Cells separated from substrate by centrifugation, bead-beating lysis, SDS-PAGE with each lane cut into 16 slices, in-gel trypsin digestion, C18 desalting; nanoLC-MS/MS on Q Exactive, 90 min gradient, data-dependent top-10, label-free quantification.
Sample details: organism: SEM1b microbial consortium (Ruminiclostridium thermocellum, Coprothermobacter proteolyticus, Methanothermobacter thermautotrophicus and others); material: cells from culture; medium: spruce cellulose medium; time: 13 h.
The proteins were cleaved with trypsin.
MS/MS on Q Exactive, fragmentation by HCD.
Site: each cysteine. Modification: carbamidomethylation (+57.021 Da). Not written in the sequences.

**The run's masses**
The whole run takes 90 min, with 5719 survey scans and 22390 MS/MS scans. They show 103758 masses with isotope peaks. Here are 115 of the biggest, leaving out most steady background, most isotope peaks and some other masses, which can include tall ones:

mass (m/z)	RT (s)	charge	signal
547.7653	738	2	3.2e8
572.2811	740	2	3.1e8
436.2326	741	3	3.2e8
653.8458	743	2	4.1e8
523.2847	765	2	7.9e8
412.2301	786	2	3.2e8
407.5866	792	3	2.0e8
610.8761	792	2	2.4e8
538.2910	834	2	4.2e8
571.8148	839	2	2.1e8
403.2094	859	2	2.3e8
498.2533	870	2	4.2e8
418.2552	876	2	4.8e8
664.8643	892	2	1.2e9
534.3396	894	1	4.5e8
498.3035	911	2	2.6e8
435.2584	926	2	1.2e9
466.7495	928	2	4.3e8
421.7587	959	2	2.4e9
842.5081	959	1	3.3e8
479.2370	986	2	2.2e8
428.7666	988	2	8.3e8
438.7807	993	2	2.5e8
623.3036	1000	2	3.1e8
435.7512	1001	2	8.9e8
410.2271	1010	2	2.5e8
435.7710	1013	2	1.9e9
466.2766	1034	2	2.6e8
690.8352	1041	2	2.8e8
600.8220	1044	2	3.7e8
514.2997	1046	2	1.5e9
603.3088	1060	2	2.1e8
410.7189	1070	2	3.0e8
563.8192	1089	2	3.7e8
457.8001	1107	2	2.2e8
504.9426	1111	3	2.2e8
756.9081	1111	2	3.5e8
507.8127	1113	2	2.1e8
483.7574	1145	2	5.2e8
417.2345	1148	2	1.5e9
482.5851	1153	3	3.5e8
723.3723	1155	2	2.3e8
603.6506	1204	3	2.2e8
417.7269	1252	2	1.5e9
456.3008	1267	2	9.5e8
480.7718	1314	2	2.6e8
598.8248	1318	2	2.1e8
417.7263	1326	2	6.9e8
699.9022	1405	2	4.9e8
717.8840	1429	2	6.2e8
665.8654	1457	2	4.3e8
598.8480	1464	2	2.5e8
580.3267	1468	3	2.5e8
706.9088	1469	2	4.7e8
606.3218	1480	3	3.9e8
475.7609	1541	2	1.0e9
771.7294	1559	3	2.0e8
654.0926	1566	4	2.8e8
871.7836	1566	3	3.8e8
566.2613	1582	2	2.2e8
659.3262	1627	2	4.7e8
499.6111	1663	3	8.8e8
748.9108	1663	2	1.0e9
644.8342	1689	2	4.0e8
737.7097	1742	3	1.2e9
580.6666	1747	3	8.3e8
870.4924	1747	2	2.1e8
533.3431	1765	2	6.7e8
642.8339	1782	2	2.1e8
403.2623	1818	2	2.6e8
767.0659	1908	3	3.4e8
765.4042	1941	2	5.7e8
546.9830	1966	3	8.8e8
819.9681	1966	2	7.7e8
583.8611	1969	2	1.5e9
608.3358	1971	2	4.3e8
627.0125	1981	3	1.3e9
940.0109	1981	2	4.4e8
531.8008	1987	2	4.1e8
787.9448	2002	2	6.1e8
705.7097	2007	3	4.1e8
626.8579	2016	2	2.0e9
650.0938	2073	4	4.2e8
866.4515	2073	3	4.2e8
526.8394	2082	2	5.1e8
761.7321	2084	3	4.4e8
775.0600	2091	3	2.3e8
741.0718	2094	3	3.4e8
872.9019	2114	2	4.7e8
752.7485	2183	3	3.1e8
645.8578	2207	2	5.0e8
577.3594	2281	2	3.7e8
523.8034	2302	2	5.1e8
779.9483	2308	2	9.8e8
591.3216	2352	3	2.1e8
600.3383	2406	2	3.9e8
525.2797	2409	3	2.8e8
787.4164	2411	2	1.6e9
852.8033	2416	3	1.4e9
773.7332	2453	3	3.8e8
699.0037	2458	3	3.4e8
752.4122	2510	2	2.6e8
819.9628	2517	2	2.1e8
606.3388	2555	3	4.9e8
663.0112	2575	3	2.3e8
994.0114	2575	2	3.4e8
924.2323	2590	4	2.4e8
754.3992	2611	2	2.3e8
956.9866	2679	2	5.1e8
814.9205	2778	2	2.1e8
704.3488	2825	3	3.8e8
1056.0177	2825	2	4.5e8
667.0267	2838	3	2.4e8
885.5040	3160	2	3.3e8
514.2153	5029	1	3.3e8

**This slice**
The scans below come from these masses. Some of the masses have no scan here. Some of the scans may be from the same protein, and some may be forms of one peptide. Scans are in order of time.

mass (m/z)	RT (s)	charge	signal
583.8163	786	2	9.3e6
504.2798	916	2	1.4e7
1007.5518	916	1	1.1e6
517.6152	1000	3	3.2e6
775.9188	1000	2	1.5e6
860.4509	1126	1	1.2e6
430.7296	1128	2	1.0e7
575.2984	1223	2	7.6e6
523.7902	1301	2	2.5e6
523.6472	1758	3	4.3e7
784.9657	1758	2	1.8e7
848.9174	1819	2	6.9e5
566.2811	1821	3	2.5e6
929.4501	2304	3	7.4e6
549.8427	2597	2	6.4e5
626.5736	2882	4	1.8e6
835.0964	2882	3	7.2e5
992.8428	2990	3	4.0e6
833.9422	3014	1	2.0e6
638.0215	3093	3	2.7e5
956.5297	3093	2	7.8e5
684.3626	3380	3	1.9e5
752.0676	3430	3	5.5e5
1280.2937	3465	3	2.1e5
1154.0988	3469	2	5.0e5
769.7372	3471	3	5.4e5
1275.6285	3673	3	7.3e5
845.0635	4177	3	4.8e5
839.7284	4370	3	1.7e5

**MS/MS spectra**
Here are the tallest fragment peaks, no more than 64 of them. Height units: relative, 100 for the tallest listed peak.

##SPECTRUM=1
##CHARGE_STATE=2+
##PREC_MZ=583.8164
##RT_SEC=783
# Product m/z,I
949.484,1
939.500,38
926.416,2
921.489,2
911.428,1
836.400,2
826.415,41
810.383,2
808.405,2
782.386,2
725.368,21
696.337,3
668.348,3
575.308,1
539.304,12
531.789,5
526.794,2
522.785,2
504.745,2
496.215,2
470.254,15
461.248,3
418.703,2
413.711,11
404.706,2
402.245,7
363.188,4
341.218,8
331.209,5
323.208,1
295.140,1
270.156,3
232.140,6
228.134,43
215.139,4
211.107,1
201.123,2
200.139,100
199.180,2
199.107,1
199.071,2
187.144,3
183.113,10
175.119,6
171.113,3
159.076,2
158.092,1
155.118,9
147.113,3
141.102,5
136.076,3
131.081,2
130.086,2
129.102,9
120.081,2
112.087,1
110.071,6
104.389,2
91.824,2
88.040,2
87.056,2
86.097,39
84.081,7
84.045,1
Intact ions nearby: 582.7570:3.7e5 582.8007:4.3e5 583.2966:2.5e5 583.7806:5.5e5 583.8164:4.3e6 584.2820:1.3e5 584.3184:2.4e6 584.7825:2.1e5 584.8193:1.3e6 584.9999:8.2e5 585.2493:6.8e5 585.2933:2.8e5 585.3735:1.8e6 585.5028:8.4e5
Marked peaks: a2 at 200.139, b2 at 228.134, y8 at 826.415, immonium L/I at 86.097, y9 at 939.500, y7 at 725.368, y9^2 at 470.254, y5 at 539.304, y8^2 at 413.711, b3 at 341.218, y4 at 402.245, immonium H at 110.071, y1 at 175.119, y2 at 232.140, y3 at 331.209, LT internal at 215.139, y7^2 at 363.188, y9-18^2 at 461.248, LT-28 internal at 187.144, y5^2 at 270.156, y6 at 668.348, AV internal at 171.113, a1 at 87.056, y9-18 at 921.489, TG-28 internal at 131.081, y8-18 at 808.405, TG internal at 159.076, y10^2 at 526.794, y8-18^2 at 404.706, y1-17 at 158.092, b3-18 at 323.208, immonium R-17 at 112.087, precursor-17^2 at 575.308, b2-17 at 211.107, immonium E-18 at 84.045
Interpretation: NILTGEHAVGR (almost certain, 99%)

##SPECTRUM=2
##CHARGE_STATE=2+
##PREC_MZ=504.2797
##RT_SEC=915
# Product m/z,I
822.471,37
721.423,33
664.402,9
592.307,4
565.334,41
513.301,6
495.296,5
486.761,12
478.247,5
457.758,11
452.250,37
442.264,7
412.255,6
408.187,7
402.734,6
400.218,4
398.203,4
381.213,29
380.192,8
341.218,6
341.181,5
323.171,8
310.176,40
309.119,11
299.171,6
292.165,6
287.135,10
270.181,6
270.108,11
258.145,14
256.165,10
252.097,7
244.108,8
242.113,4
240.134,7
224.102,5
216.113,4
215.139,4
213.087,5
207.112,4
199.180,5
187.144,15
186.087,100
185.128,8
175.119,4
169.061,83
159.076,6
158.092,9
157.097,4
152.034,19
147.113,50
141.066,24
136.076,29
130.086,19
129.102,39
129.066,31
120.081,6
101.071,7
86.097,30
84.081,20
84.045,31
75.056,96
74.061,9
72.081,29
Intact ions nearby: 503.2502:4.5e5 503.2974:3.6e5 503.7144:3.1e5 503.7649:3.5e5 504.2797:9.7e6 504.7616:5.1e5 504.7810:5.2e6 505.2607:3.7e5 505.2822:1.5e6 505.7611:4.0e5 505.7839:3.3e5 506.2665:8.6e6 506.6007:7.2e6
Marked peaks: b2 at 186.087, b2-17 at 169.061, y1 at 147.113, y5 at 565.334, y2 at 310.176, y1-18 at 129.102, y4 at 452.250, y8 at 822.471, y7 at 721.423, immonium Q-17 at 84.045, immonium L/I at 86.097, immonium Y at 136.076, immonium V at 72.081, y3 at 381.213, TG-18 internal at 141.066, immonium K-17 at 84.081, y1-17 at 130.086, TGV internal at 258.145, b3-17 at 270.108, b3 at 287.135, LAA internal at 256.165, immonium T at 74.061, a2 at 158.092, y6 at 664.402, LA internal at 185.128, immonium Q at 101.071, TGV-18 internal at 240.134, y8-18^2 at 402.734, GVL internal at 270.181, y2-18 at 292.165, GVLA internal at 341.218, TG internal at 159.076, GV internal at 157.097
Interpretation: GQTGVLAAYK (almost certain, 99%)

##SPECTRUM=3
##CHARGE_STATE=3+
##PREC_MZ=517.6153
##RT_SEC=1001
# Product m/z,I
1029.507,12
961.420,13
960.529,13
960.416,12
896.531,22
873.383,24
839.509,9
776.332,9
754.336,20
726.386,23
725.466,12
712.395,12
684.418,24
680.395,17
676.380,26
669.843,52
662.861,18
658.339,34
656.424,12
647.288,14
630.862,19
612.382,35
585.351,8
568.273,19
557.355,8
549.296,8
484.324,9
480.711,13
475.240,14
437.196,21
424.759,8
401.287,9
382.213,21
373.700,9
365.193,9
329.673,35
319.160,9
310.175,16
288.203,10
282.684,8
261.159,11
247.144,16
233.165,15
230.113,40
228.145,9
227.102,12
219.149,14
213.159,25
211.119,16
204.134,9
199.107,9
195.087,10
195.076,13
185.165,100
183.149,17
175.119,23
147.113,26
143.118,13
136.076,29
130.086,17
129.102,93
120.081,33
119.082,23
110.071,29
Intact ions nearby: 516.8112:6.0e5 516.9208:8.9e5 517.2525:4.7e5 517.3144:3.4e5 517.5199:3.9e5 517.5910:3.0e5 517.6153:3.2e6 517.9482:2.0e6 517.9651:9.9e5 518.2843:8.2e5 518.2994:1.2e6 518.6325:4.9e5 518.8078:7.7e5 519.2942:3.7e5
Marked peaks: a2 at 185.165, y1-18 at 129.102, y12^2 at 669.843, immonium F at 120.081, immonium Y at 136.076, y1 at 147.113, b2 at 213.159, b6 at 684.418, y13^2 at 726.386, y7 at 754.336, y5 at 568.273, y1-17 at 130.086, y2 at 310.175, a6 at 656.424
Interpretation: VIARPFIGESGNYK (almost certain, 99%)

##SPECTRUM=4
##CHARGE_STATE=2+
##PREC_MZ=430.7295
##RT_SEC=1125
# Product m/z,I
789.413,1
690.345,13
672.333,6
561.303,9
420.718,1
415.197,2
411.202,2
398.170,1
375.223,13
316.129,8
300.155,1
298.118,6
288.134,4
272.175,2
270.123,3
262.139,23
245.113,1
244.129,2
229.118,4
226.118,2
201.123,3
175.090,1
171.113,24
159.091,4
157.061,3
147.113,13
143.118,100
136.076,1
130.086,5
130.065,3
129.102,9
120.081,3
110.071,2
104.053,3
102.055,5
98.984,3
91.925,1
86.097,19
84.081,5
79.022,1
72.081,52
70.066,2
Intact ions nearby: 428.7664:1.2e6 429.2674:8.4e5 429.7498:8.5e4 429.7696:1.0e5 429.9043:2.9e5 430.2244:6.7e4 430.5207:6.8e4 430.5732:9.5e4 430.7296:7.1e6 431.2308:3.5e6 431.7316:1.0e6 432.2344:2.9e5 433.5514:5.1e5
Marked peaks: a2 at 143.118, immonium V at 72.081, b2 at 171.113, y2 at 262.139, immonium L/I at 86.097, y1 at 147.113, y5 at 690.345, y3 at 375.223, y4 at 561.303, y1-18 at 129.102, EW internal at 316.129, EW-18 internal at 298.118, y5-18 at 672.333, immonium K-17 at 84.081, y1-17 at 130.086, immonium E at 102.055, EW-28 internal at 288.134, immonium W at 159.091, VE internal at 229.118, VE-28 internal at 201.123, VEW internal at 415.197, y2-18 at 244.129, y6 at 789.413, y2-17 at 245.113, b3 at 300.155
Interpretation: AVEWLDK (almost certain, 99%)

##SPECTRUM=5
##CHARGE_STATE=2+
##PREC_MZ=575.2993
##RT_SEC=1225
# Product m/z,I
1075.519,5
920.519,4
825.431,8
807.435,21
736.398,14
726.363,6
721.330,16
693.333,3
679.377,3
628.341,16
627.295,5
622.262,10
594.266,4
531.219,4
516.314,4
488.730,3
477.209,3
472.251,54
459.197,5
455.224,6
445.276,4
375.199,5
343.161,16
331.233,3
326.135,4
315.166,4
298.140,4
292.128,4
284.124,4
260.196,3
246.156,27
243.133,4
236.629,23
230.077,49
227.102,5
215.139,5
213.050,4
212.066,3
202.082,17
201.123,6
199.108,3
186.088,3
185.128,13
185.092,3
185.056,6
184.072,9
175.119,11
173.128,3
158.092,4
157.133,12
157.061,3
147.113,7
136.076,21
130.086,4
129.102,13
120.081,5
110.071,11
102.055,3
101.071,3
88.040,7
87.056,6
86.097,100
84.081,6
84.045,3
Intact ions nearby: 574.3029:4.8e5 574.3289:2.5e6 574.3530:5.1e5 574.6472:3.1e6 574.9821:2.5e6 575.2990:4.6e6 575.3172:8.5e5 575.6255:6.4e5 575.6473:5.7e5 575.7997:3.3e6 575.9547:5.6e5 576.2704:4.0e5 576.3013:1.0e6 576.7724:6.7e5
Marked peaks: immonium L/I at 86.097, b2 at 230.077, immonium Y at 136.076, y8 at 807.435, a2 at 202.082, b3 at 343.161, y7 at 736.398, y1-18 at 129.102, IA internal at 185.128, IA-28 internal at 157.133, immonium D at 88.040, y1 at 147.113, a1 at 87.056, immonium K-17 at 84.081, y5 at 516.314, a3 at 315.166, AN-28 internal at 158.092, b2-17 at 213.050, y4 at 445.276, b3-17 at 326.135, y1-17 at 130.086, AGY internal at 292.128, y9 at 920.519, y2 at 260.196, y3 at 331.233, y6 at 679.377, b2-18 at 212.066, AN internal at 186.088
Interpretation: NDIAGYANALK (almost certain, 99%)

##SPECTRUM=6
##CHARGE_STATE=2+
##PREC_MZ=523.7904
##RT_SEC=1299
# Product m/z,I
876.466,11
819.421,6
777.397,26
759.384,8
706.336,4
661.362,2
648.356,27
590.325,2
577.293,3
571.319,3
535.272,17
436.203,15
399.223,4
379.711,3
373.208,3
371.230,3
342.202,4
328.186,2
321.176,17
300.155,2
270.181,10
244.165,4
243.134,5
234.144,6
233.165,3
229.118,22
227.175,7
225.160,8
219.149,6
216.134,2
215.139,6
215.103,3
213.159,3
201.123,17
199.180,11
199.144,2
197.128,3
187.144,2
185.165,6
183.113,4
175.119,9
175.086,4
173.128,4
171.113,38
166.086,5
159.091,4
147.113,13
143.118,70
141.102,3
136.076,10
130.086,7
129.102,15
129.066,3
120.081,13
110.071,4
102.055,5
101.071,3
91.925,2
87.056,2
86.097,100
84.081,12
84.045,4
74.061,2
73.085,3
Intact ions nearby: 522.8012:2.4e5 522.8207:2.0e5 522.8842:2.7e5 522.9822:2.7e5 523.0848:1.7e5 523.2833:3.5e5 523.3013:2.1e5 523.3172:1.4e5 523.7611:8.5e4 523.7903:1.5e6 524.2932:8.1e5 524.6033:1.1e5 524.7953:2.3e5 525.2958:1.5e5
Marked peaks: immonium L/I at 86.097, a2 at 143.118, b2 at 171.113, y6 at 648.356, y7 at 777.397, VE internal at 229.118, y3 at 321.176, VE-28 internal at 201.123, y5 at 535.272, y4 at 436.203, y1-18 at 129.102, y1 at 147.113, immonium K-17 at 84.081, y8 at 876.466, b3 at 270.181, y7-18 at 759.384, y1-17 at 130.086, y2 at 234.144, LV-28 internal at 185.165, EI-28 internal at 215.139, EI internal at 243.134, immonium E at 102.055, LVE internal at 342.202, immonium E-18 at 84.045, b4 at 399.223, VD internal at 215.103, LV internal at 213.159, a4 at 371.230, IVD internal at 328.186, y2-18 at 216.134
Interpretation: GLVEIVDSSK (almost certain, 99%)

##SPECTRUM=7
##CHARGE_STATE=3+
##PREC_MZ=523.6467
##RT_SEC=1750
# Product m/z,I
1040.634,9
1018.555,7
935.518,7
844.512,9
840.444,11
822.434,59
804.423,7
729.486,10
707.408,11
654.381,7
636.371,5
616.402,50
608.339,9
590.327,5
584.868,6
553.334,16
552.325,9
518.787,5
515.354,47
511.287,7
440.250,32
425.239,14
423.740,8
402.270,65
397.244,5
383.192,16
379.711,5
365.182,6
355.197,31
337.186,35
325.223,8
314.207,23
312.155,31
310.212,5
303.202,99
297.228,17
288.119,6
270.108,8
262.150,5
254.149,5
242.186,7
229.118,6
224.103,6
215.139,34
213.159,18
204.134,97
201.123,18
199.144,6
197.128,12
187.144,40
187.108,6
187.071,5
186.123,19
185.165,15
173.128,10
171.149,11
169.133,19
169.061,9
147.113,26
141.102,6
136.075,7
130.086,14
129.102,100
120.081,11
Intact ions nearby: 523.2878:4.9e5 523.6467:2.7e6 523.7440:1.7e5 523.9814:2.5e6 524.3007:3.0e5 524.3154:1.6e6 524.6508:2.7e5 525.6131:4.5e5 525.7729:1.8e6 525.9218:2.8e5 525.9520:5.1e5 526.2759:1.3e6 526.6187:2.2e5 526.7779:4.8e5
Marked peaks: y1-18 at 129.102, y3 at 303.202, y2 at 204.134, y4 at 402.270, b8-18 at 822.434, y6 at 616.402, y5 at 515.354, TI-28 internal at 187.144, TI internal at 215.139, KPVD internal at 440.250, PVD internal at 312.155, y1 at 147.113, TLV internal at 314.207, PV-28 internal at 169.133, y2-18 at 186.123, LV internal at 213.159, DL-28 internal at 201.123, b4-18 at 383.192, LV-28 internal at 185.165, PVDL internal at 425.239, y1-17 at 130.086, PV internal at 197.128, b7-18 at 707.408, VV-28 internal at 171.149, b8 at 840.444, y7 at 729.486, b2-18 at 169.061, y8 at 844.512, b6-18 at 608.339, y10 at 1040.634, b3-18 at 270.108, KPV internal at 325.223, b9-18 at 935.518, IK internal at 242.186, b5-18 at 511.287, b3 at 288.119, y2-17 at 187.108, DL internal at 229.118, y11^2 at 584.868, VV internal at 199.144, b2 at 187.071, b10-18^2 at 518.787
Interpretation: EGTIKPVDLTLVVGK (almost certain, 99%)

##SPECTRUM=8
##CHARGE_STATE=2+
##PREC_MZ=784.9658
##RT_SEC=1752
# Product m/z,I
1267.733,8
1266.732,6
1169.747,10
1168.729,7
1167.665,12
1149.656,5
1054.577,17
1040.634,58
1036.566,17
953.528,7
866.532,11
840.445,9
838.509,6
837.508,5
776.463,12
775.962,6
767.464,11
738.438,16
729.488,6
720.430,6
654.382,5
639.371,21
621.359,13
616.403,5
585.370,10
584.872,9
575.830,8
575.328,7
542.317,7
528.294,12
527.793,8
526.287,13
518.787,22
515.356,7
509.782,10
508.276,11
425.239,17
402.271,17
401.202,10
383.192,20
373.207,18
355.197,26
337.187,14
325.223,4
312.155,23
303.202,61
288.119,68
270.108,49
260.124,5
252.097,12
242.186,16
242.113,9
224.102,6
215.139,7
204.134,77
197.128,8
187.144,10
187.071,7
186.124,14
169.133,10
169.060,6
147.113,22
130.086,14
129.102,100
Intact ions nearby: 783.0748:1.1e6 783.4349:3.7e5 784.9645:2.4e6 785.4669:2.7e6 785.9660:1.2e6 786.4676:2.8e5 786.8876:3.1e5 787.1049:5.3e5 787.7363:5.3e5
The same neutral mass as scan 7, at another charge and at about the same time. Shared peaks include scan 7's y2, y3, y4, y5, y6, y7, y10 and y11^2.
Marked peaks: y1-18 at 129.102, y2 at 204.134, b3 at 288.119, y3 at 303.202, y10 at 1040.634, b3-18 at 270.108, PVD internal at 312.155, y1 at 147.113, b10-18^2 at 518.787, PVDLTL internal at 639.371, b4-18 at 383.192, a4 at 373.207, b10-18 at 1036.566, PVDL internal at 425.239, y4 at 402.271, b10 at 1054.577, IK internal at 242.186, y1-17 at 130.086, y2-18 at 186.124, PVDLT internal at 526.287, b11 at 1167.665, y11^2 iso1 at 585.370, TI-28 internal at 187.144, b4 at 401.202, PV-28 internal at 169.133, b8 at 840.445, y11^2 at 584.872, b12 iso1 at 1267.733, b10^2 at 527.793, PV internal at 197.128, b11-18^2 iso1 at 575.830, b2 at 187.071, b11-18^2 at 575.328, b9 at 953.528, y11 at 1168.729, y5 at 515.356, TI internal at 215.139, precursor-18^2 at 775.962, b2-18 at 169.060, y7 at 729.488, b12 at 1266.732, y6 at 616.403, b11-18 at 1149.656, a3 at 260.124, KPV internal at 325.223
Interpretation: EGTIKPVDLTLVVGK (almost certain, 99%)

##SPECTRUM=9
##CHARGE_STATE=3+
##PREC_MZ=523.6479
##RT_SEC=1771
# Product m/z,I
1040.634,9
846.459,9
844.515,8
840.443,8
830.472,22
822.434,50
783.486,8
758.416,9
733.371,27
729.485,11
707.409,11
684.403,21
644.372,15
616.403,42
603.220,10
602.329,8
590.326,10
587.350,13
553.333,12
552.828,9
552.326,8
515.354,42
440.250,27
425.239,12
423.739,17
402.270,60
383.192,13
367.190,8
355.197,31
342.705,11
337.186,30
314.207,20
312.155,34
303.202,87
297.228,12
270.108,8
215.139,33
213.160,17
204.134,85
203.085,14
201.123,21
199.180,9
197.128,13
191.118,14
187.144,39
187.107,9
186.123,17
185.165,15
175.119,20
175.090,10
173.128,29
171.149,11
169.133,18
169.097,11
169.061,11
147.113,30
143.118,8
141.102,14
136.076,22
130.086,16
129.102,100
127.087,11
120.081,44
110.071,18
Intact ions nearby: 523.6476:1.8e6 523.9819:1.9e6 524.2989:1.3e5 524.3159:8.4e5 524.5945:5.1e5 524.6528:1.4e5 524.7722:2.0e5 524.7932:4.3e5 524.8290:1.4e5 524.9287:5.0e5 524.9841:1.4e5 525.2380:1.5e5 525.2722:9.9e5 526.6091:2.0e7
The same precursor as scan 7 and at about the same time. Recurring here: scan 7's y2, y3, y4, y5, y6, y7, y8 and y10.
Marked peaks: y1-18 at 129.102, y3 at 303.202, y2 at 204.134, y4 at 402.270, b8-18 at 822.434, y6 at 616.403, y5 at 515.354, PVD internal at 312.155, y1 at 147.113, KPVD internal at 440.250, TLV internal at 314.207, y2-18 at 186.123, y1-17 at 130.086, b4-18 at 383.192, PVDL internal at 425.239, b2-18 at 169.061, y7 at 729.485, b7-18 at 707.409, y2-17 at 187.107, y10 at 1040.634, y8 at 844.515, b8 at 840.443, b3-18 at 270.108
Interpretation: EGTIKPVDLTLVVGK (almost certain, 99%)

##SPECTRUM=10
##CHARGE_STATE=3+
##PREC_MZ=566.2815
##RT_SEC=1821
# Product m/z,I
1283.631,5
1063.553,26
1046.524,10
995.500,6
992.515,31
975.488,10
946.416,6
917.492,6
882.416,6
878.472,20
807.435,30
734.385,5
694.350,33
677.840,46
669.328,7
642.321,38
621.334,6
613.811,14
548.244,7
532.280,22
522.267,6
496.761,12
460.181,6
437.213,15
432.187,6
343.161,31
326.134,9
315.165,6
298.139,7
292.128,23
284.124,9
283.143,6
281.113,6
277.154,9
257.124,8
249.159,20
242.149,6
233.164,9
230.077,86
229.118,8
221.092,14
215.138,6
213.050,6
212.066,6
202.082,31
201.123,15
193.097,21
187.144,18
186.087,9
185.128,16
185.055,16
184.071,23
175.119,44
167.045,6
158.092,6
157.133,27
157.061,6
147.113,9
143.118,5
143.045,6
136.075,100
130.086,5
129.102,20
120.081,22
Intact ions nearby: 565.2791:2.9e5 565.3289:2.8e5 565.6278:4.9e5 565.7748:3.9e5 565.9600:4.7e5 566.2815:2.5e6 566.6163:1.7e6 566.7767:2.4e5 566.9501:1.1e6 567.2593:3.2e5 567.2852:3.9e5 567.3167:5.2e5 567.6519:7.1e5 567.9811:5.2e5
Compared with scan 5, the neutral mass is about 547.24 Da heavier. Recurring here: scan 5's b2 and b3. Moved by the same mass: that scan's y1 to 694.350 (y5 here), y2 to 807.435 (y6 here), y3 to 878.472 (y7 here), y4 to 992.515 (y8 here), y5 to 1063.553 (y9 here).
Marked peaks: immonium Y at 136.075, b2 at 230.077, y12^2 at 677.840, y1 at 175.119, y11^2 at 642.321, y5 at 694.350, a2 at 202.082, b3 at 343.161, y8 at 992.515, y6 at 807.435, IA-28 internal at 157.133, y9 at 1063.553, AGY internal at 292.128, immonium F at 120.081, y9^2 at 532.280, GY-28 internal at 193.097, y7 at 878.472, IA internal at 185.128, DI-28 internal at 201.123, y3 at 437.213, GY internal at 221.092, y10^2 at 613.811, y8^2 at 496.761, y8-17 at 975.488, y9-17 at 1046.524, AN internal at 186.087, b3-17 at 326.134, ANA internal at 257.124, DI internal at 229.118, y4-18 at 548.244, y12-17^2 at 669.328, y1-17 at 158.092, b2-17 at 213.050, IAG internal at 242.149, b2-18 at 212.066, a3 at 315.165, y13^2 at 734.385, y11 at 1283.631
Interpretation: NDIAGYANALKEFDR (almost certain, 99%)

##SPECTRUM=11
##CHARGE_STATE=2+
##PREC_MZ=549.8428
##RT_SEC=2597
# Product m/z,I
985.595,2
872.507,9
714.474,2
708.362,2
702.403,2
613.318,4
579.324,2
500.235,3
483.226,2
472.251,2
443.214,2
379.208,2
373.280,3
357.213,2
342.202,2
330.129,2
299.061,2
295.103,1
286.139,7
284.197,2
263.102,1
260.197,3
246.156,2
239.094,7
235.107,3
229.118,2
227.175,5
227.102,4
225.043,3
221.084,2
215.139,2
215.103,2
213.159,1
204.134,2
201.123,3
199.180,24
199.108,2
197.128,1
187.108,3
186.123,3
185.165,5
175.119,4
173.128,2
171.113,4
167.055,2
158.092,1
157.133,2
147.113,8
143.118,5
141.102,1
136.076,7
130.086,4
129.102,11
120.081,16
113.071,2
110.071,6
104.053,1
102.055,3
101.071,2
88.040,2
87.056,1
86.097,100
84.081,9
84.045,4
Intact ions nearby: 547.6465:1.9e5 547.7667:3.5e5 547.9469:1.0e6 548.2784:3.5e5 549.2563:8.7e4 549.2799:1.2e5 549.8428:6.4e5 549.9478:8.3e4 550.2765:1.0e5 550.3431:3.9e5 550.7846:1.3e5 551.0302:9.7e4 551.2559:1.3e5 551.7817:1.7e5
Marked peaks: immonium L/I at 86.097, II-28 internal at 199.180, y1-18 at 129.102, immonium K-17 at 84.081, y1 at 147.113, b3 at 286.139, II internal at 227.175, a2 at 143.118, VI-28 internal at 185.165, y1-17 at 130.086, b2 at 171.113, b6 at 613.318, y2 at 260.197, ID-28 internal at 201.123, DV-28 internal at 187.108, y3 at 373.280, immonium D at 88.040, ID internal at 229.118, IDI internal at 342.202, y9 at 985.595, y6 at 714.474, DVID internal at 443.214, DV internal at 215.103, VI internal at 213.159
Interpretation: LGDVIDIIIK (almost certain, 98%)

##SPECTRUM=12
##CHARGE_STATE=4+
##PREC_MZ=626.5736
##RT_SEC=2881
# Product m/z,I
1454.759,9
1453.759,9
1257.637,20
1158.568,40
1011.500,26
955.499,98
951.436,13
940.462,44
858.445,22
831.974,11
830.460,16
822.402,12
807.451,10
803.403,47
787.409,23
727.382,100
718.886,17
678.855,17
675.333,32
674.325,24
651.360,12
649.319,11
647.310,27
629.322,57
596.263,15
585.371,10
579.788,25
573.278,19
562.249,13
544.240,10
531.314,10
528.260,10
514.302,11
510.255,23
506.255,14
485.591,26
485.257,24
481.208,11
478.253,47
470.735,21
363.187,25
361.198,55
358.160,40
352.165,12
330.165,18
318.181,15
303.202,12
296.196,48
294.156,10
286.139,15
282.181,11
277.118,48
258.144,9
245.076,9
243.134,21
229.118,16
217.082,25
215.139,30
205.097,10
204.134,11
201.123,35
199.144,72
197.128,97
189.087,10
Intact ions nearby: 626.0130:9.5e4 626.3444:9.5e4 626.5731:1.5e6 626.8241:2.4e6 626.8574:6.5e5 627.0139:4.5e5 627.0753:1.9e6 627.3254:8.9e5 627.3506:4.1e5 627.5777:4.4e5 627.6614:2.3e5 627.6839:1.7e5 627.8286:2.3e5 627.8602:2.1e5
Marked peaks: y13^2 at 727.382, VP internal at 197.128, VV internal at 199.144, y11^2 at 629.322, FE internal at 277.118, VPV internal at 296.196, y7 at 803.403, y8 at 940.462, y10 at 1158.568, b3 at 358.160, DI-28 internal at 201.123, b6 at 675.333, a2 at 215.139, y5 at 647.310, y9 at 1011.500, y13^3 iso1 at 485.591, y10^2 at 579.788, y3 at 363.187, SE internal at 217.082, y13^3 at 485.257, y4 at 510.255, b2 at 243.134, y8^2 at 470.735, y11 at 1257.637, a3 at 330.165, y12^2 at 678.855, DI internal at 229.118, DIG internal at 286.139, IGF internal at 318.181, y9^2 at 506.255, b8 at 951.436, PVVFAH internal at 651.360, b7 at 822.402, GFF internal at 352.165, PVVFA internal at 514.302, GFFE internal at 481.208, b5 at 528.260, HGV internal at 294.156, SE-28 internal at 189.087, GF internal at 205.097, y13 iso1 at 1454.759, y2-18 at 258.144, ED internal at 245.076, y13 at 1453.759
Interpretation: LEDIGFFEVPVVFAHGVHFSEK (almost certain, 99%)

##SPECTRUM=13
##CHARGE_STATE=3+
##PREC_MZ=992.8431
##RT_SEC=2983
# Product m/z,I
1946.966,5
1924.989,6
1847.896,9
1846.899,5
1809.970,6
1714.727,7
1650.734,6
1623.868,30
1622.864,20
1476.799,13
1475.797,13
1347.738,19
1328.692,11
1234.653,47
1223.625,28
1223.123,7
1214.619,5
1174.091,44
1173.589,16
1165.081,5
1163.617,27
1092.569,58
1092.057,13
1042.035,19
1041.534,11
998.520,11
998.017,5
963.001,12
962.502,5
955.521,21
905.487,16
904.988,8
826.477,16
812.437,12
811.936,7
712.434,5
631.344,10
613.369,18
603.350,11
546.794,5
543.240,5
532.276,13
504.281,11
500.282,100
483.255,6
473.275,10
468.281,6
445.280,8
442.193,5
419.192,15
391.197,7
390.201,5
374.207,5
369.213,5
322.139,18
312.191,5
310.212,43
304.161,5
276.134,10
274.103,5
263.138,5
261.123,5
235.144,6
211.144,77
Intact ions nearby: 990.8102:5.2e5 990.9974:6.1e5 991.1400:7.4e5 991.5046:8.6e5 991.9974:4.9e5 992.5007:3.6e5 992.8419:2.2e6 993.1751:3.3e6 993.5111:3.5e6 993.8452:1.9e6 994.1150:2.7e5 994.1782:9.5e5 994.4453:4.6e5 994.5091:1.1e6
Marked peaks: y4 at 500.282, PI internal at 211.144, y9 at 1092.569, y11 at 1234.653, y21^2 iso1 at 1174.091, PIV internal at 310.212, y14 iso1 at 1623.868, y10 at 1163.617, y8 at 955.521, y14 at 1622.864, y19^2 iso1 at 1042.035, y12 at 1347.738, b3 at 322.139, y5 at 613.369, y21^2 at 1173.589, y7 at 826.477, y16^2 iso1 at 905.487, b4 at 419.192, y13 iso1 at 1476.799, b5 at 532.276, y20^2 at 1092.057, y13 at 1475.797, y14^2 iso1 at 812.437, a5 at 504.281, y19^2 at 1041.534, y18^2 iso1 at 998.520, a6 at 603.350, YPIV internal at 473.275, b6 at 631.344, FQ internal at 276.134, y16^2 at 904.988, y22^2 at 1223.123, y14^2 at 811.936, a4 at 391.197, y4-17 at 483.255, VY-28 internal at 235.144, y6 at 712.434, YP internal at 261.123, y21-17^2 at 1165.081, y9^2 at 546.794, YPI internal at 374.207, y18^2 at 998.017, y2 at 304.161, SAD internal at 274.103, VY internal at 263.138, y22-17^2 at 1214.619, y17^2 at 962.502
Interpretation: TGYPIVYTSADSVFQIAAHENVIPVER (almost certain, 99%)

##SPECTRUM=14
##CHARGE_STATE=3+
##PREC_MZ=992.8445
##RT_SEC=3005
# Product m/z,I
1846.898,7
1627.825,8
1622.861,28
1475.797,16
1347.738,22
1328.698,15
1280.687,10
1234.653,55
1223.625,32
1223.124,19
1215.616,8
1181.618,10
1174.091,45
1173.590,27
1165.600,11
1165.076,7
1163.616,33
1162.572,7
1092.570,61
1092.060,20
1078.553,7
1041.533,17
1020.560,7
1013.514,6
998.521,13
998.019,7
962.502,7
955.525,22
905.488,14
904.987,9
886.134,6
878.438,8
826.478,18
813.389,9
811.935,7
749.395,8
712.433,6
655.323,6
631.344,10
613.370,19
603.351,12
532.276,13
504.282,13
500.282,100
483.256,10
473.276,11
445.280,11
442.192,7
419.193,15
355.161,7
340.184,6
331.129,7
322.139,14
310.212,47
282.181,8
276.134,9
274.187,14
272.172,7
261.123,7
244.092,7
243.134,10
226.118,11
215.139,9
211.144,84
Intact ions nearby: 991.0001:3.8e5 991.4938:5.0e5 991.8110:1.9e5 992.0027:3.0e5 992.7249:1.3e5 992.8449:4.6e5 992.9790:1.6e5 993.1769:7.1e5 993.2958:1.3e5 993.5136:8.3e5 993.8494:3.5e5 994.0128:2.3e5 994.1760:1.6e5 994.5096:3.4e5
Same precursor as scan 13 and at about the same time. The peaks in common include scan 13's y14^2, y16^2, y17^2, y18^2, y19^2, y20^2, y21^2 and y22^2.
Marked peaks: y4 at 500.282, PI internal at 211.144, y9 at 1092.570, y11 at 1234.653, PIV internal at 310.212, y21^2 iso1 at 1174.091, y10 at 1163.616, y22^2 iso1 at 1223.625, y14 at 1622.861, y21^2 at 1173.590, y8 at 955.525, y12 at 1347.738, y20^2 at 1092.060, y22^2 at 1223.124, y5 at 613.370, y7 at 826.478, y19^2 at 1041.533, y13 at 1475.797, b4 at 419.193, b3 at 322.139, y16^2 iso1 at 905.488, b5 at 532.276, a5 at 504.282, y18^2 iso1 at 998.521, a6 at 603.351, YPIV internal at 473.276, y4-17 at 483.256, b6 at 631.344, FQ internal at 276.134, y16^2 at 904.987, y14^2 at 811.935, y17^2 at 962.502, YP internal at 261.123, y18^2 at 998.019, EN internal at 244.092, y21-17^2 at 1165.076, y6 at 712.433
Interpretation: TGYPIVYTSADSVFQIAAHENVIPVER (almost certain, 99%)

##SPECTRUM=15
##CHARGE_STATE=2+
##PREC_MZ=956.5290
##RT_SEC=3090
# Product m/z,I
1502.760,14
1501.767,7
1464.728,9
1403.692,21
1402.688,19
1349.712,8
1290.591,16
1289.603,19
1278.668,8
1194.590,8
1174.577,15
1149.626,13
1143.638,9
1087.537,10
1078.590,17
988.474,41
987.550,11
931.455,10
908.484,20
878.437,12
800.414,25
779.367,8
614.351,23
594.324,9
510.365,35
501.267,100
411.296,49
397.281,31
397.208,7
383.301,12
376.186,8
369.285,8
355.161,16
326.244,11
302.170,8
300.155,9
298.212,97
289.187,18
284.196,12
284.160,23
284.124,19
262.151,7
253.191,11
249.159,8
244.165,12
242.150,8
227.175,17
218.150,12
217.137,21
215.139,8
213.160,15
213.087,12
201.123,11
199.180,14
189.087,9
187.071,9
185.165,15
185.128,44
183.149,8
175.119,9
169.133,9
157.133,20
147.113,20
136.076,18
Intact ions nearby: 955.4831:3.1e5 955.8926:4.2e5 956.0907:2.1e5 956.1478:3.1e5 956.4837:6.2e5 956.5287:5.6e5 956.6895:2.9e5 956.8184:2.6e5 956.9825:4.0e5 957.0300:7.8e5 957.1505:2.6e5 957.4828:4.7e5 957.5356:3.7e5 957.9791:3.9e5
Marked peaks: y5 at 501.267, b3 at 298.212, b4 at 411.296, b2 at 185.128, y10 at 988.474, b5 at 510.365, y8 at 800.414, y6 at 614.351, y14 iso1 at 1403.692, a2 at 157.133, y1 at 147.113, y14 at 1402.688, y13 at 1289.603, PDA internal at 284.124, y3 at 289.187, II internal at 227.175, PDAA internal at 355.161, IV-28 internal at 185.165, IV internal at 213.160, y12 at 1174.577, II-28 internal at 199.180, y15 iso1 at 1502.760, y2 at 218.150, a4 at 383.301, PD internal at 213.087, y2-17 at 201.123, IIV internal at 326.244, y9 at 931.455, y11 at 1087.537, GE internal at 187.071, GEL internal at 300.155, y15 at 1501.767, GELP internal at 397.208
Interpretation: AIIIVLDSVGMGELPDAAK (almost certain, 99%)

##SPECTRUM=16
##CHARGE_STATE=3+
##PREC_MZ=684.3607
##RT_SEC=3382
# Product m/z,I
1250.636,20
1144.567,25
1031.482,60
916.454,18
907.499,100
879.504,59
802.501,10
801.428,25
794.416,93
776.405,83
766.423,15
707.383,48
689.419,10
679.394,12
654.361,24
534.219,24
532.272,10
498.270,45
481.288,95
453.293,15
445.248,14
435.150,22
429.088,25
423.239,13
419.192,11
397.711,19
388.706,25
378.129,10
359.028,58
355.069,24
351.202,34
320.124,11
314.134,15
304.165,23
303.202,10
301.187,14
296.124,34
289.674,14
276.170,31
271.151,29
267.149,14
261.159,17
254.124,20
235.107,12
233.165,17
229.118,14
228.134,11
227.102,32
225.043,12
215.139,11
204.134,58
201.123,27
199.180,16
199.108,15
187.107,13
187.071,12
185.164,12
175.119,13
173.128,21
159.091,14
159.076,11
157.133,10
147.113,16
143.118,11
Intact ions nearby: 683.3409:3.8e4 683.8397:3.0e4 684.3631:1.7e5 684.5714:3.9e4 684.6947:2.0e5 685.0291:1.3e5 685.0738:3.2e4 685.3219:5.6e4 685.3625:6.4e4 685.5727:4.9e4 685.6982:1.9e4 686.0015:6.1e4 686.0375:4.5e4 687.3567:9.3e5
Marked peaks: b8 at 907.499, b4 at 481.288, b7 at 794.416, b7-18 at 776.405, y9 at 1031.482, a8 at 879.504, y2 at 204.134, b6 at 707.383, y4 at 498.270, PES-18 internal at 296.124, y3 at 351.202, PE internal at 227.102, FK internal at 276.170, b2 at 271.151, SL internal at 201.123, b7-18^2 at 388.706, y10 at 1144.567, y7 at 801.428, y6 at 654.361, FGV internal at 304.165, DDFG internal at 435.150, SL-28 internal at 173.128, b11 at 1250.636, b2-17 at 254.124, b7^2 at 397.711, y8 at 916.454, a7 at 766.423, PE-28 internal at 199.108, PES internal at 314.134, a4 at 453.293, b5^2 at 289.674, ID internal at 229.118, b8-18^2 at 445.248, y2-17 at 187.107, FFK internal at 423.239, DFG internal at 320.124, DFGV internal at 419.192, DDF internal at 378.129
Interpretation: NRPLPESLIDDFGVFFKG (almost certain, 99%)

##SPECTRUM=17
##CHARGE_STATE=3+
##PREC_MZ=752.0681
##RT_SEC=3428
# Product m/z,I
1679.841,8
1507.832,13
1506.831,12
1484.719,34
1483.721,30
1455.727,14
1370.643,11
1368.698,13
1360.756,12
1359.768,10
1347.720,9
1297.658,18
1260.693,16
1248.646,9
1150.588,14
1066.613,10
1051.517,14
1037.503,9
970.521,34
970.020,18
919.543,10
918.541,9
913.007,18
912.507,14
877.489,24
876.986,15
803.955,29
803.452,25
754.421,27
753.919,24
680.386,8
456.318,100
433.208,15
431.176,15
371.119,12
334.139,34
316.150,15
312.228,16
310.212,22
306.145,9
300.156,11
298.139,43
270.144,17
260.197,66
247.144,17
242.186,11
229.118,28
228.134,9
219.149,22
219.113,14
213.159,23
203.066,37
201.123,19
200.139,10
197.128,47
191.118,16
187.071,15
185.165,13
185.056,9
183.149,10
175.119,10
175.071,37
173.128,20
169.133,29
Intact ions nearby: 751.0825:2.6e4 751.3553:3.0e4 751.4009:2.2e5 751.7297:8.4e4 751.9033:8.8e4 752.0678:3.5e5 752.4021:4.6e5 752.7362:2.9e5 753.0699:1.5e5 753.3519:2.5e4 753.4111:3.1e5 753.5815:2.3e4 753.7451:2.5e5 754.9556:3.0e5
Marked peaks: y4 at 456.318, y2 at 260.197, b3-18 at 298.139, b2 at 203.066, a2 at 175.071, y17^2 iso1 at 970.521, DAF internal at 334.139, y14^2 iso1 at 803.955, y13^2 iso1 at 754.421, y14^2 at 803.452, y15^2 iso1 at 877.489, y13^2 at 753.919, IPV internal at 310.212, y16^2 iso1 at 913.007, y17^2 at 970.020, y11 at 1260.693, DAFV internal at 433.208, y15^2 at 876.986, b4 at 431.176, b3 at 316.150, y16^2 at 912.507, y13 iso1 at 1507.832, y13 at 1506.831, IDA internal at 300.156, y2-18 at 242.186, y12 at 1359.768, b2-18 at 185.056, y12^2 at 680.386
Interpretation: DSIDAFVFVSADRDFIPVIK (highly likely, 90%)

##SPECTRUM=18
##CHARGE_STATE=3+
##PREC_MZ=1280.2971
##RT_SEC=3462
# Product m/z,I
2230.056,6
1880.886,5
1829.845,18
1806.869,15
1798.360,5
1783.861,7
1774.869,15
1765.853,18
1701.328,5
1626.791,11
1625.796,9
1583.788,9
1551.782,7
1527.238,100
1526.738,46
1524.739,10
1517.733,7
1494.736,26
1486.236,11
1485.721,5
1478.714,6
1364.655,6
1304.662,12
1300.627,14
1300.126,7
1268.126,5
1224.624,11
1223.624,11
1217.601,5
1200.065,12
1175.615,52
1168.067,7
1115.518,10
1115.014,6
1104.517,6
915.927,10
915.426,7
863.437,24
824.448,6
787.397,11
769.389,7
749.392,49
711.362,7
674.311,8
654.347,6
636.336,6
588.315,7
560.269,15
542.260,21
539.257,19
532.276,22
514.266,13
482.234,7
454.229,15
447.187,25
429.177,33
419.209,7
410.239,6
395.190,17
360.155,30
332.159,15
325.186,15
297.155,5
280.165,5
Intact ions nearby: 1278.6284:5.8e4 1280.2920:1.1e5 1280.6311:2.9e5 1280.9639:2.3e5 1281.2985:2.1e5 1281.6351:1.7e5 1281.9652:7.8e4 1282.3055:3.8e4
Marked peaks: y29^2 iso1 at 1527.238, y11 at 1175.615, y7 at 749.392, y29^2 at 1526.738, PDF internal at 360.155, y29-64^2 at 1494.736, PDFS internal at 447.187, y8 at 863.437, y5 at 539.257, y17-64 at 1765.853, y17 at 1829.845, b3 at 325.186, PNLE internal at 454.229, PDFSL internal at 560.269, y25^2 iso1 at 1300.627, y12 at 1304.662, y23^2 at 1200.065, y31^2 at 1626.791, b7 at 787.397, y21^2 iso1 at 1115.518, y17^2 iso1 at 915.927, y14 at 1524.739, y15 at 1625.796, b6 at 674.311, y4 at 482.234, b7-18 at 769.389, y25^2 at 1300.126, y11^2 at 588.315, y23-64^2 at 1168.067, y29-18^2 at 1517.733, y17^2 at 915.426, y26^2 at 1364.655, PNLESL internal at 654.347, y21^2 at 1115.014, y18-64 at 1880.886, y25-64^2 at 1268.126
Interpretation: NLPDFSLPNLESLGLGNIDGM(ox)TGYEPSKNPLGSYGR (highly likely, 90%)

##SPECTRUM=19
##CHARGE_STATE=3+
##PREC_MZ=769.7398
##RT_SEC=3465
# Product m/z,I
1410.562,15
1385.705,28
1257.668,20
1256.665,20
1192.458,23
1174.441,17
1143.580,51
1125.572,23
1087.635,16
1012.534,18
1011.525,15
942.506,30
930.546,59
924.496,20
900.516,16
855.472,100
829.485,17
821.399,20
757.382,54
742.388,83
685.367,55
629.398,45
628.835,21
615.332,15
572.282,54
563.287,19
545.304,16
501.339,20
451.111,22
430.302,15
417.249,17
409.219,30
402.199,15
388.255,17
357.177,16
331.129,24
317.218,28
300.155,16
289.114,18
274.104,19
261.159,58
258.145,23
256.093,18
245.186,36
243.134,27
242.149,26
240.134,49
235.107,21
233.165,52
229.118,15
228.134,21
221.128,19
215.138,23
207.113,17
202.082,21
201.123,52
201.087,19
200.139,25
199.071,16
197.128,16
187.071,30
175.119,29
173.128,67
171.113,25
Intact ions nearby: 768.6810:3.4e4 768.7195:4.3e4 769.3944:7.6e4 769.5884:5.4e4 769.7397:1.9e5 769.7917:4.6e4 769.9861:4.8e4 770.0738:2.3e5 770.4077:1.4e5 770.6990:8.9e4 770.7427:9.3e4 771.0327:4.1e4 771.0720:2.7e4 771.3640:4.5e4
Marked peaks: b8 at 855.472, b7 at 742.388, a2 at 173.128, b6 at 685.367, b5 at 572.282, b2 at 201.123, b11 at 1143.580, GIS-18 internal at 240.134, y2 at 245.186, b4 at 409.219, b9 at 942.506, b13 at 1385.705, b11-18 at 1125.572, GIS internal at 258.145, b12^2 at 628.835, b12 iso1 at 1257.668, b12 at 1256.665, b9-18 at 924.496, b16-17^2 at 821.399, GES internal at 274.104, b11-18^2 at 563.287, b10-18 iso1 at 1012.534, GES-18 internal at 256.093, SSN internal at 289.114, NLE internal at 357.177, LEG internal at 300.155, b10-18 at 1011.525, ISSN internal at 402.199
Interpretation: TVAHYLGISSNLEGESFLGSIL (highly likely, 90%)

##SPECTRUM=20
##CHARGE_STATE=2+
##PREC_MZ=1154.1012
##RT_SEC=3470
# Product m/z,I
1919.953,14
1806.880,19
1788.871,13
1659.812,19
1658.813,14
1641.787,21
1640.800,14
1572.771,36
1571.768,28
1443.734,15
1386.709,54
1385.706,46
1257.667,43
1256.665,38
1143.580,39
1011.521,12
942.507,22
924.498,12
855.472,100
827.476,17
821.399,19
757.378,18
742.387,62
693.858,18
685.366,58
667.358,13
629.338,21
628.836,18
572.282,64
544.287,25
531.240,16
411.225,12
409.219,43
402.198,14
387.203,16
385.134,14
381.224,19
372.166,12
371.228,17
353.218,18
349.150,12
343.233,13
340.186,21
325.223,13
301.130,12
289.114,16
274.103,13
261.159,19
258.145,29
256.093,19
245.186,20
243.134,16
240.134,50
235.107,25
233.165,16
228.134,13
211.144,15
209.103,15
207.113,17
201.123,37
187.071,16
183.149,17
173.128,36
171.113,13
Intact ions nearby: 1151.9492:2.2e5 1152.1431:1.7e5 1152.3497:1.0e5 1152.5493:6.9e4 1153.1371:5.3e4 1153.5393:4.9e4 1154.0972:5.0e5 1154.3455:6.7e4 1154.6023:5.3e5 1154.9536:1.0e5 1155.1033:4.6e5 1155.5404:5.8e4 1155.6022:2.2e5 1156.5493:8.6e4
Same neutral mass as scan 19, at another charge and at about the same time. The peaks in common include scan 19's b7, b8, b9, b11, b12, b12^2, b13 and y2.
Marked peaks: b8 at 855.472, b5 at 572.282, b7 at 742.387, b6 at 685.366, b13 iso1 at 1386.709, GIS-18 internal at 240.134, b13 at 1385.706, b4 at 409.219, b12 iso1 at 1257.667, b11 at 1143.580, b12 at 1256.665, b2 at 201.123, b15 iso1 at 1572.771, a2 at 173.128, GIS internal at 258.145, b15 at 1571.768, SF internal at 235.107, a5 at 544.287, b9 at 942.507, b16-17 at 1641.787, b12^2 iso1 at 629.338, y2 at 245.186, a4 at 381.224, FL internal at 261.159, GES-18 internal at 256.093, b16 iso1 at 1659.812, b12^2 at 628.836, a8 at 827.476, SF-28 internal at 207.113, y4-18 at 371.228, FL-28 internal at 233.165, EG internal at 187.071, SSN internal at 289.114, LE internal at 243.134, AH internal at 209.103, b16-18 at 1640.800, b16 at 1658.813, ISSN internal at 402.198, NL internal at 228.134, b6-18 at 667.358, GES internal at 274.103, VA internal at 171.113, b10-18 at 1011.521, AHY internal at 372.166, HY internal at 301.130, b9-18 at 924.498
Interpretation: TVAHYLGISSNLEGESFLGSIL (almost certain, 99%)

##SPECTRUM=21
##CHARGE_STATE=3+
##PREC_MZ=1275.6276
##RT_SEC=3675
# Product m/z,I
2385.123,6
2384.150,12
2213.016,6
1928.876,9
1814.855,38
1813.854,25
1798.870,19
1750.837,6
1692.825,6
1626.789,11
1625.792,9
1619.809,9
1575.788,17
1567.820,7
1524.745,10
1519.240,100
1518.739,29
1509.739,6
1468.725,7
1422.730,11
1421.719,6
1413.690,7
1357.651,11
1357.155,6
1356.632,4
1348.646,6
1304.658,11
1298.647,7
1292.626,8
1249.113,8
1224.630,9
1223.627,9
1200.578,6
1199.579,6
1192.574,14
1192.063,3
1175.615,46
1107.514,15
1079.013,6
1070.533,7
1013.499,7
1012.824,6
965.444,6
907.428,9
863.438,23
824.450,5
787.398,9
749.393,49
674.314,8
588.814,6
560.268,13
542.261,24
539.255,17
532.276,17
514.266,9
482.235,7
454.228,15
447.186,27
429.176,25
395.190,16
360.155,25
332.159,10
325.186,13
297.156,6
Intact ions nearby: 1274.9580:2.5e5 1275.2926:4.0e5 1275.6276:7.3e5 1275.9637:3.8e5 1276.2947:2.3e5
Marked peaks: y29^2 at 1519.240, y7 at 749.393, y11 at 1175.615, y17 iso1 at 1814.855, PDFS internal at 447.186, y17 at 1813.854, PDF internal at 360.155, y8 at 863.438, y34^2 at 1798.870, y5 at 539.255, y30^2 at 1575.788, y21^2 at 1107.514, PNLE internal at 454.228, y23^2 at 1192.574, b3 at 325.186, PDFSL internal at 560.268, y23 at 2384.150, y15 iso1 at 1626.789, y26^2 iso1 at 1357.651, b13-18 at 1422.730, y12 at 1304.658, y14 at 1524.745, y18 at 1928.876, y17^2 at 907.428, y15 at 1625.792, b7 at 787.398, b6 at 674.314, y25^2 at 1292.626, y24^2 at 1249.113, y27^2 at 1413.690, y4 at 482.235, y32^2 at 1692.825, y20^2 at 1079.013, y34^3 at 1199.579, y26-17^2 at 1348.646, y26^2 at 1357.155
Interpretation: NLPDFSLPNLESLGLGN(deam)IDGMTGYEPSKNPLGSYGR via the M+1 peak (highly likely, 90%)

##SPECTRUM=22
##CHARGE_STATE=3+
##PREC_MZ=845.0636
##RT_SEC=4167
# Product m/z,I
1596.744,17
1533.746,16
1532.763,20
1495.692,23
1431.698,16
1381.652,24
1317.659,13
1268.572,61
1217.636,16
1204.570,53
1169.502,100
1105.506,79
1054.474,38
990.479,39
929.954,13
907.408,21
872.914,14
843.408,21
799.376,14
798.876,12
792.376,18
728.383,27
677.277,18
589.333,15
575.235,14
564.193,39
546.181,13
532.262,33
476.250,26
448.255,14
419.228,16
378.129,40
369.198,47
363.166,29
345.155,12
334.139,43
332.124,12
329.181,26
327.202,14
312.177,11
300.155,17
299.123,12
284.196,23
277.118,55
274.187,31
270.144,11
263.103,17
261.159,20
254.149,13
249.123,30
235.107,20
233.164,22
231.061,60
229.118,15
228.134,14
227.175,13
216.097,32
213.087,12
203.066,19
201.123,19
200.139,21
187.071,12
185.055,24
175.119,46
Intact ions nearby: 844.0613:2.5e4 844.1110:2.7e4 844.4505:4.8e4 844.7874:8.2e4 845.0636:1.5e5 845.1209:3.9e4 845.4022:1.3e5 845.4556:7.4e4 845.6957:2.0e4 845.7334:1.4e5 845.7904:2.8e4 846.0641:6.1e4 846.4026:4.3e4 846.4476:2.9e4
Marked peaks: y9 at 1169.502, y9-64 at 1105.506, y10 at 1268.572, b2 at 231.061, y10-64 at 1204.570, y3 at 369.198, y1 at 175.119, FEG internal at 334.139, b3 at 378.129, y8-64 at 990.479, b5 at 564.193, y8 at 1054.474, y4 at 532.262, FTN internal at 363.166, y6-64 at 728.383, LFTN internal at 476.250, TNL internal at 329.181, y11 at 1381.652, GIL internal at 284.196, y12 at 1495.692, y7-64 at 843.408, y7 at 907.408, a2 at 203.066, b6 at 677.277, y6 at 792.376, y13 at 1596.744, EGI internal at 300.155, y12-64 at 1431.698, y13^2 iso1 at 799.376, NLV internal at 327.202, b5-18 at 546.181, y11-64 at 1317.659, FTN-18 internal at 345.155, y13^2 at 798.876, y2 at 312.177
Interpretation: DDFEGILFTNLVDFDM(ox)LYGHR (almost certain, 99%)

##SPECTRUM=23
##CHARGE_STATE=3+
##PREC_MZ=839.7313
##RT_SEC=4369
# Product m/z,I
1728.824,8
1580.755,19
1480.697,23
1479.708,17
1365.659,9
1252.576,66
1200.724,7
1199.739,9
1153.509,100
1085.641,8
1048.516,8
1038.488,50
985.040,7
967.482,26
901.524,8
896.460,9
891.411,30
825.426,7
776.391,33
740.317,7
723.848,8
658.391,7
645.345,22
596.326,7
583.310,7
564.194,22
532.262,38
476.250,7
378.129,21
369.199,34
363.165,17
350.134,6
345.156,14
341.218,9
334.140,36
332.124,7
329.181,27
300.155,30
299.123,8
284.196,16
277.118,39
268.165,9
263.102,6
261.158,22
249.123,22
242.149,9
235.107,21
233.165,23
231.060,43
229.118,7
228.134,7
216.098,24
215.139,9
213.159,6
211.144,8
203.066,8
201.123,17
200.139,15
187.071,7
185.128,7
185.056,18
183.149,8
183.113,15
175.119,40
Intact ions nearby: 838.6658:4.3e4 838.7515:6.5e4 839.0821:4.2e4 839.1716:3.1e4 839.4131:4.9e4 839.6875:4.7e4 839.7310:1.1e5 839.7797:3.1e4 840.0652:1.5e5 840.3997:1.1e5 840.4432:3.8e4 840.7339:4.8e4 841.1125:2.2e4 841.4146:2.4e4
Compared with scan 22, this peptide measures about 16.00 Da lighter. Recurring here: that scan's b2, b3, b5, y1, y3 and y4. Shifted by that mass: scan 22's y6 to 776.391, y7 to 891.411, y9 to 1153.509, y10 to 1252.576, y11 to 1365.659.
Marked peaks: y9 at 1153.509, y10 at 1252.576, b9 at 1038.488, b2 at 231.060, y1 at 175.119, FE internal at 277.118, y4 at 532.262, FEG internal at 334.140, y3 at 369.199, y6 at 776.391, y7 at 891.411, EGI internal at 300.155, TNL internal at 329.181, TN internal at 216.098, LF-28 internal at 233.165, FT internal at 249.123, LF internal at 261.158, b5 at 564.194, y5 at 645.345, DF-28 internal at 235.107, b3 at 378.129, y13 at 1580.755, b13 at 1479.708, FTN internal at 363.165, GIL internal at 284.196, NL-28 internal at 200.139, FTN-18 internal at 345.156, y11 at 1365.659, a2 at 203.066, LFTN internal at 476.250, NL internal at 228.134, EG internal at 187.071, a3 at 350.134, LV internal at 213.159, DF internal at 263.102
Interpretation: DDFEGILFTNLVDFDMLYGHR (almost certain, 99%)

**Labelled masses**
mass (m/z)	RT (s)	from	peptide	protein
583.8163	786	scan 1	NILTGEHAVGR	deoB
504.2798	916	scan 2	GQTGVLAAYK	6-phosphofructokinase 1 (Phosphofructokinase 1)(Phosphohexokinase 1) (ATP-PFK) (B5Y8V1)
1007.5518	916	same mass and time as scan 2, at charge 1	GQTGVLAAYK	6-phosphofructokinase 1 (Phosphofructokinase 1)(Phosphohexokinase 1) (ATP-PFK) (B5Y8V1)
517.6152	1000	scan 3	VIARPFIGESGNYK	deoB
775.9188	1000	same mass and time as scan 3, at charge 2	VIARPFIGESGNYK	deoB
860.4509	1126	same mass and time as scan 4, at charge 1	AVEWLDK	6-phosphofructokinase 1 (Phosphofructokinase 1)(Phosphohexokinase 1) (ATP-PFK) (B5Y8V1)
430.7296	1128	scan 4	AVEWLDK	6-phosphofructokinase 1 (Phosphofructokinase 1)(Phosphohexokinase 1) (ATP-PFK) (B5Y8V1)
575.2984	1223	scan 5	NDIAGYANALK	deoB
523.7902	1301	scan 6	GLVEIVDSSK	NYN domain-containing protein (B5Y9T5)
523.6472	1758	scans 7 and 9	EGTIKPVDLTLVVGK	6-phosphofructokinase 1 (Phosphofructokinase 1)(Phosphohexokinase 1) (ATP-PFK) (B5Y8V1)
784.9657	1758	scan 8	EGTIKPVDLTLVVGK	6-phosphofructokinase 1 (Phosphofructokinase 1)(Phosphohexokinase 1) (ATP-PFK) (B5Y8V1)
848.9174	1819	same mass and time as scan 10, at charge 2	NDIAGYANALKEFDR	deoB
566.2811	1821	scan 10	NDIAGYANALKEFDR	deoB
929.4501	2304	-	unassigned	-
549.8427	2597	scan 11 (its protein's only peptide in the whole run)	LGDVIDIIIK	3H domain-containing protein (A0A7J4MXP7) (rests on one peptide)
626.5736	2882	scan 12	LEDIGFFEVPVVFAHGVHFSEK	Amidohydrolase family, putative (B5Y8G3)
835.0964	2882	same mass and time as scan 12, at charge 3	LEDIGFFEVPVVFAHGVHFSEK	Amidohydrolase family, putative (B5Y8G3)
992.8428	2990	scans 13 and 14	TGYPIVYTSADSVFQIAAHENVIPVER	deoB
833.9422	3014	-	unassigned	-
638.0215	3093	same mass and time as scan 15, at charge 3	AIIIVLDSVGMGELPDAAK	deoB
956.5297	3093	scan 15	AIIIVLDSVGMGELPDAAK	deoB
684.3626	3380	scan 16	NRPLPESLIDDFGVFFKG	6-phosphofructokinase 1 (Phosphofructokinase 1)(Phosphohexokinase 1) (ATP-PFK) (B5Y8V1)
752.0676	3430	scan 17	DSIDAFVFVSADRDFIPVIK	NYN domain-containing protein (B5Y9T5)
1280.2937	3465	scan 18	NLPDFSLPNLESLGLGNIDGM(ox)TGYEPSKNPLGSYGR	deoB
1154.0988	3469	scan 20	TVAHYLGISSNLEGESFLGSIL	deoB
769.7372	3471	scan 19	TVAHYLGISSNLEGESFLGSIL	deoB
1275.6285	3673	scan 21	NLPDFSLPNLESLGLGN(deam)IDGMTGYEPSKNPLGSYGR via the M+1 peak	deoB
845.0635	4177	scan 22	DDFEGILFTNLVDFDM(ox)LYGHR	deoB
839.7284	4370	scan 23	DDFEGILFTNLVDFDMLYGHR	deoB

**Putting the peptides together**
- Scans 1, 3, 5, 10, 13, 14, 15, 18, 19, 20, 21, 22 and 23: 9 peptides of Phosphopentomutase (deoB, A3DD83, Acetivibrio thermocellus). These scans cover residues 4-22, 37-72, 143-169, 179-203, 268-303 and 367-388 of its 388 residues.
- Scans 2, 4, 7, 8, 9 and 16: 4 peptides of 6-phosphofructokinase 1 (Phosphofructokinase 1)(Phosphohexokinase 1) (ATP-PFK) (COPRO5265_0860, B5Y8V1, Coprothermobacter proteolyticus). These scans cover residues 295-344 of its 344 residues.
- Scans 6 and 17: 2 peptides of NYN domain-containing protein (COPRO5265_1226, B5Y9T5, Coprothermobacter proteolyticus). These scans cover residues 102-121 and 230-239 of its 321 residues.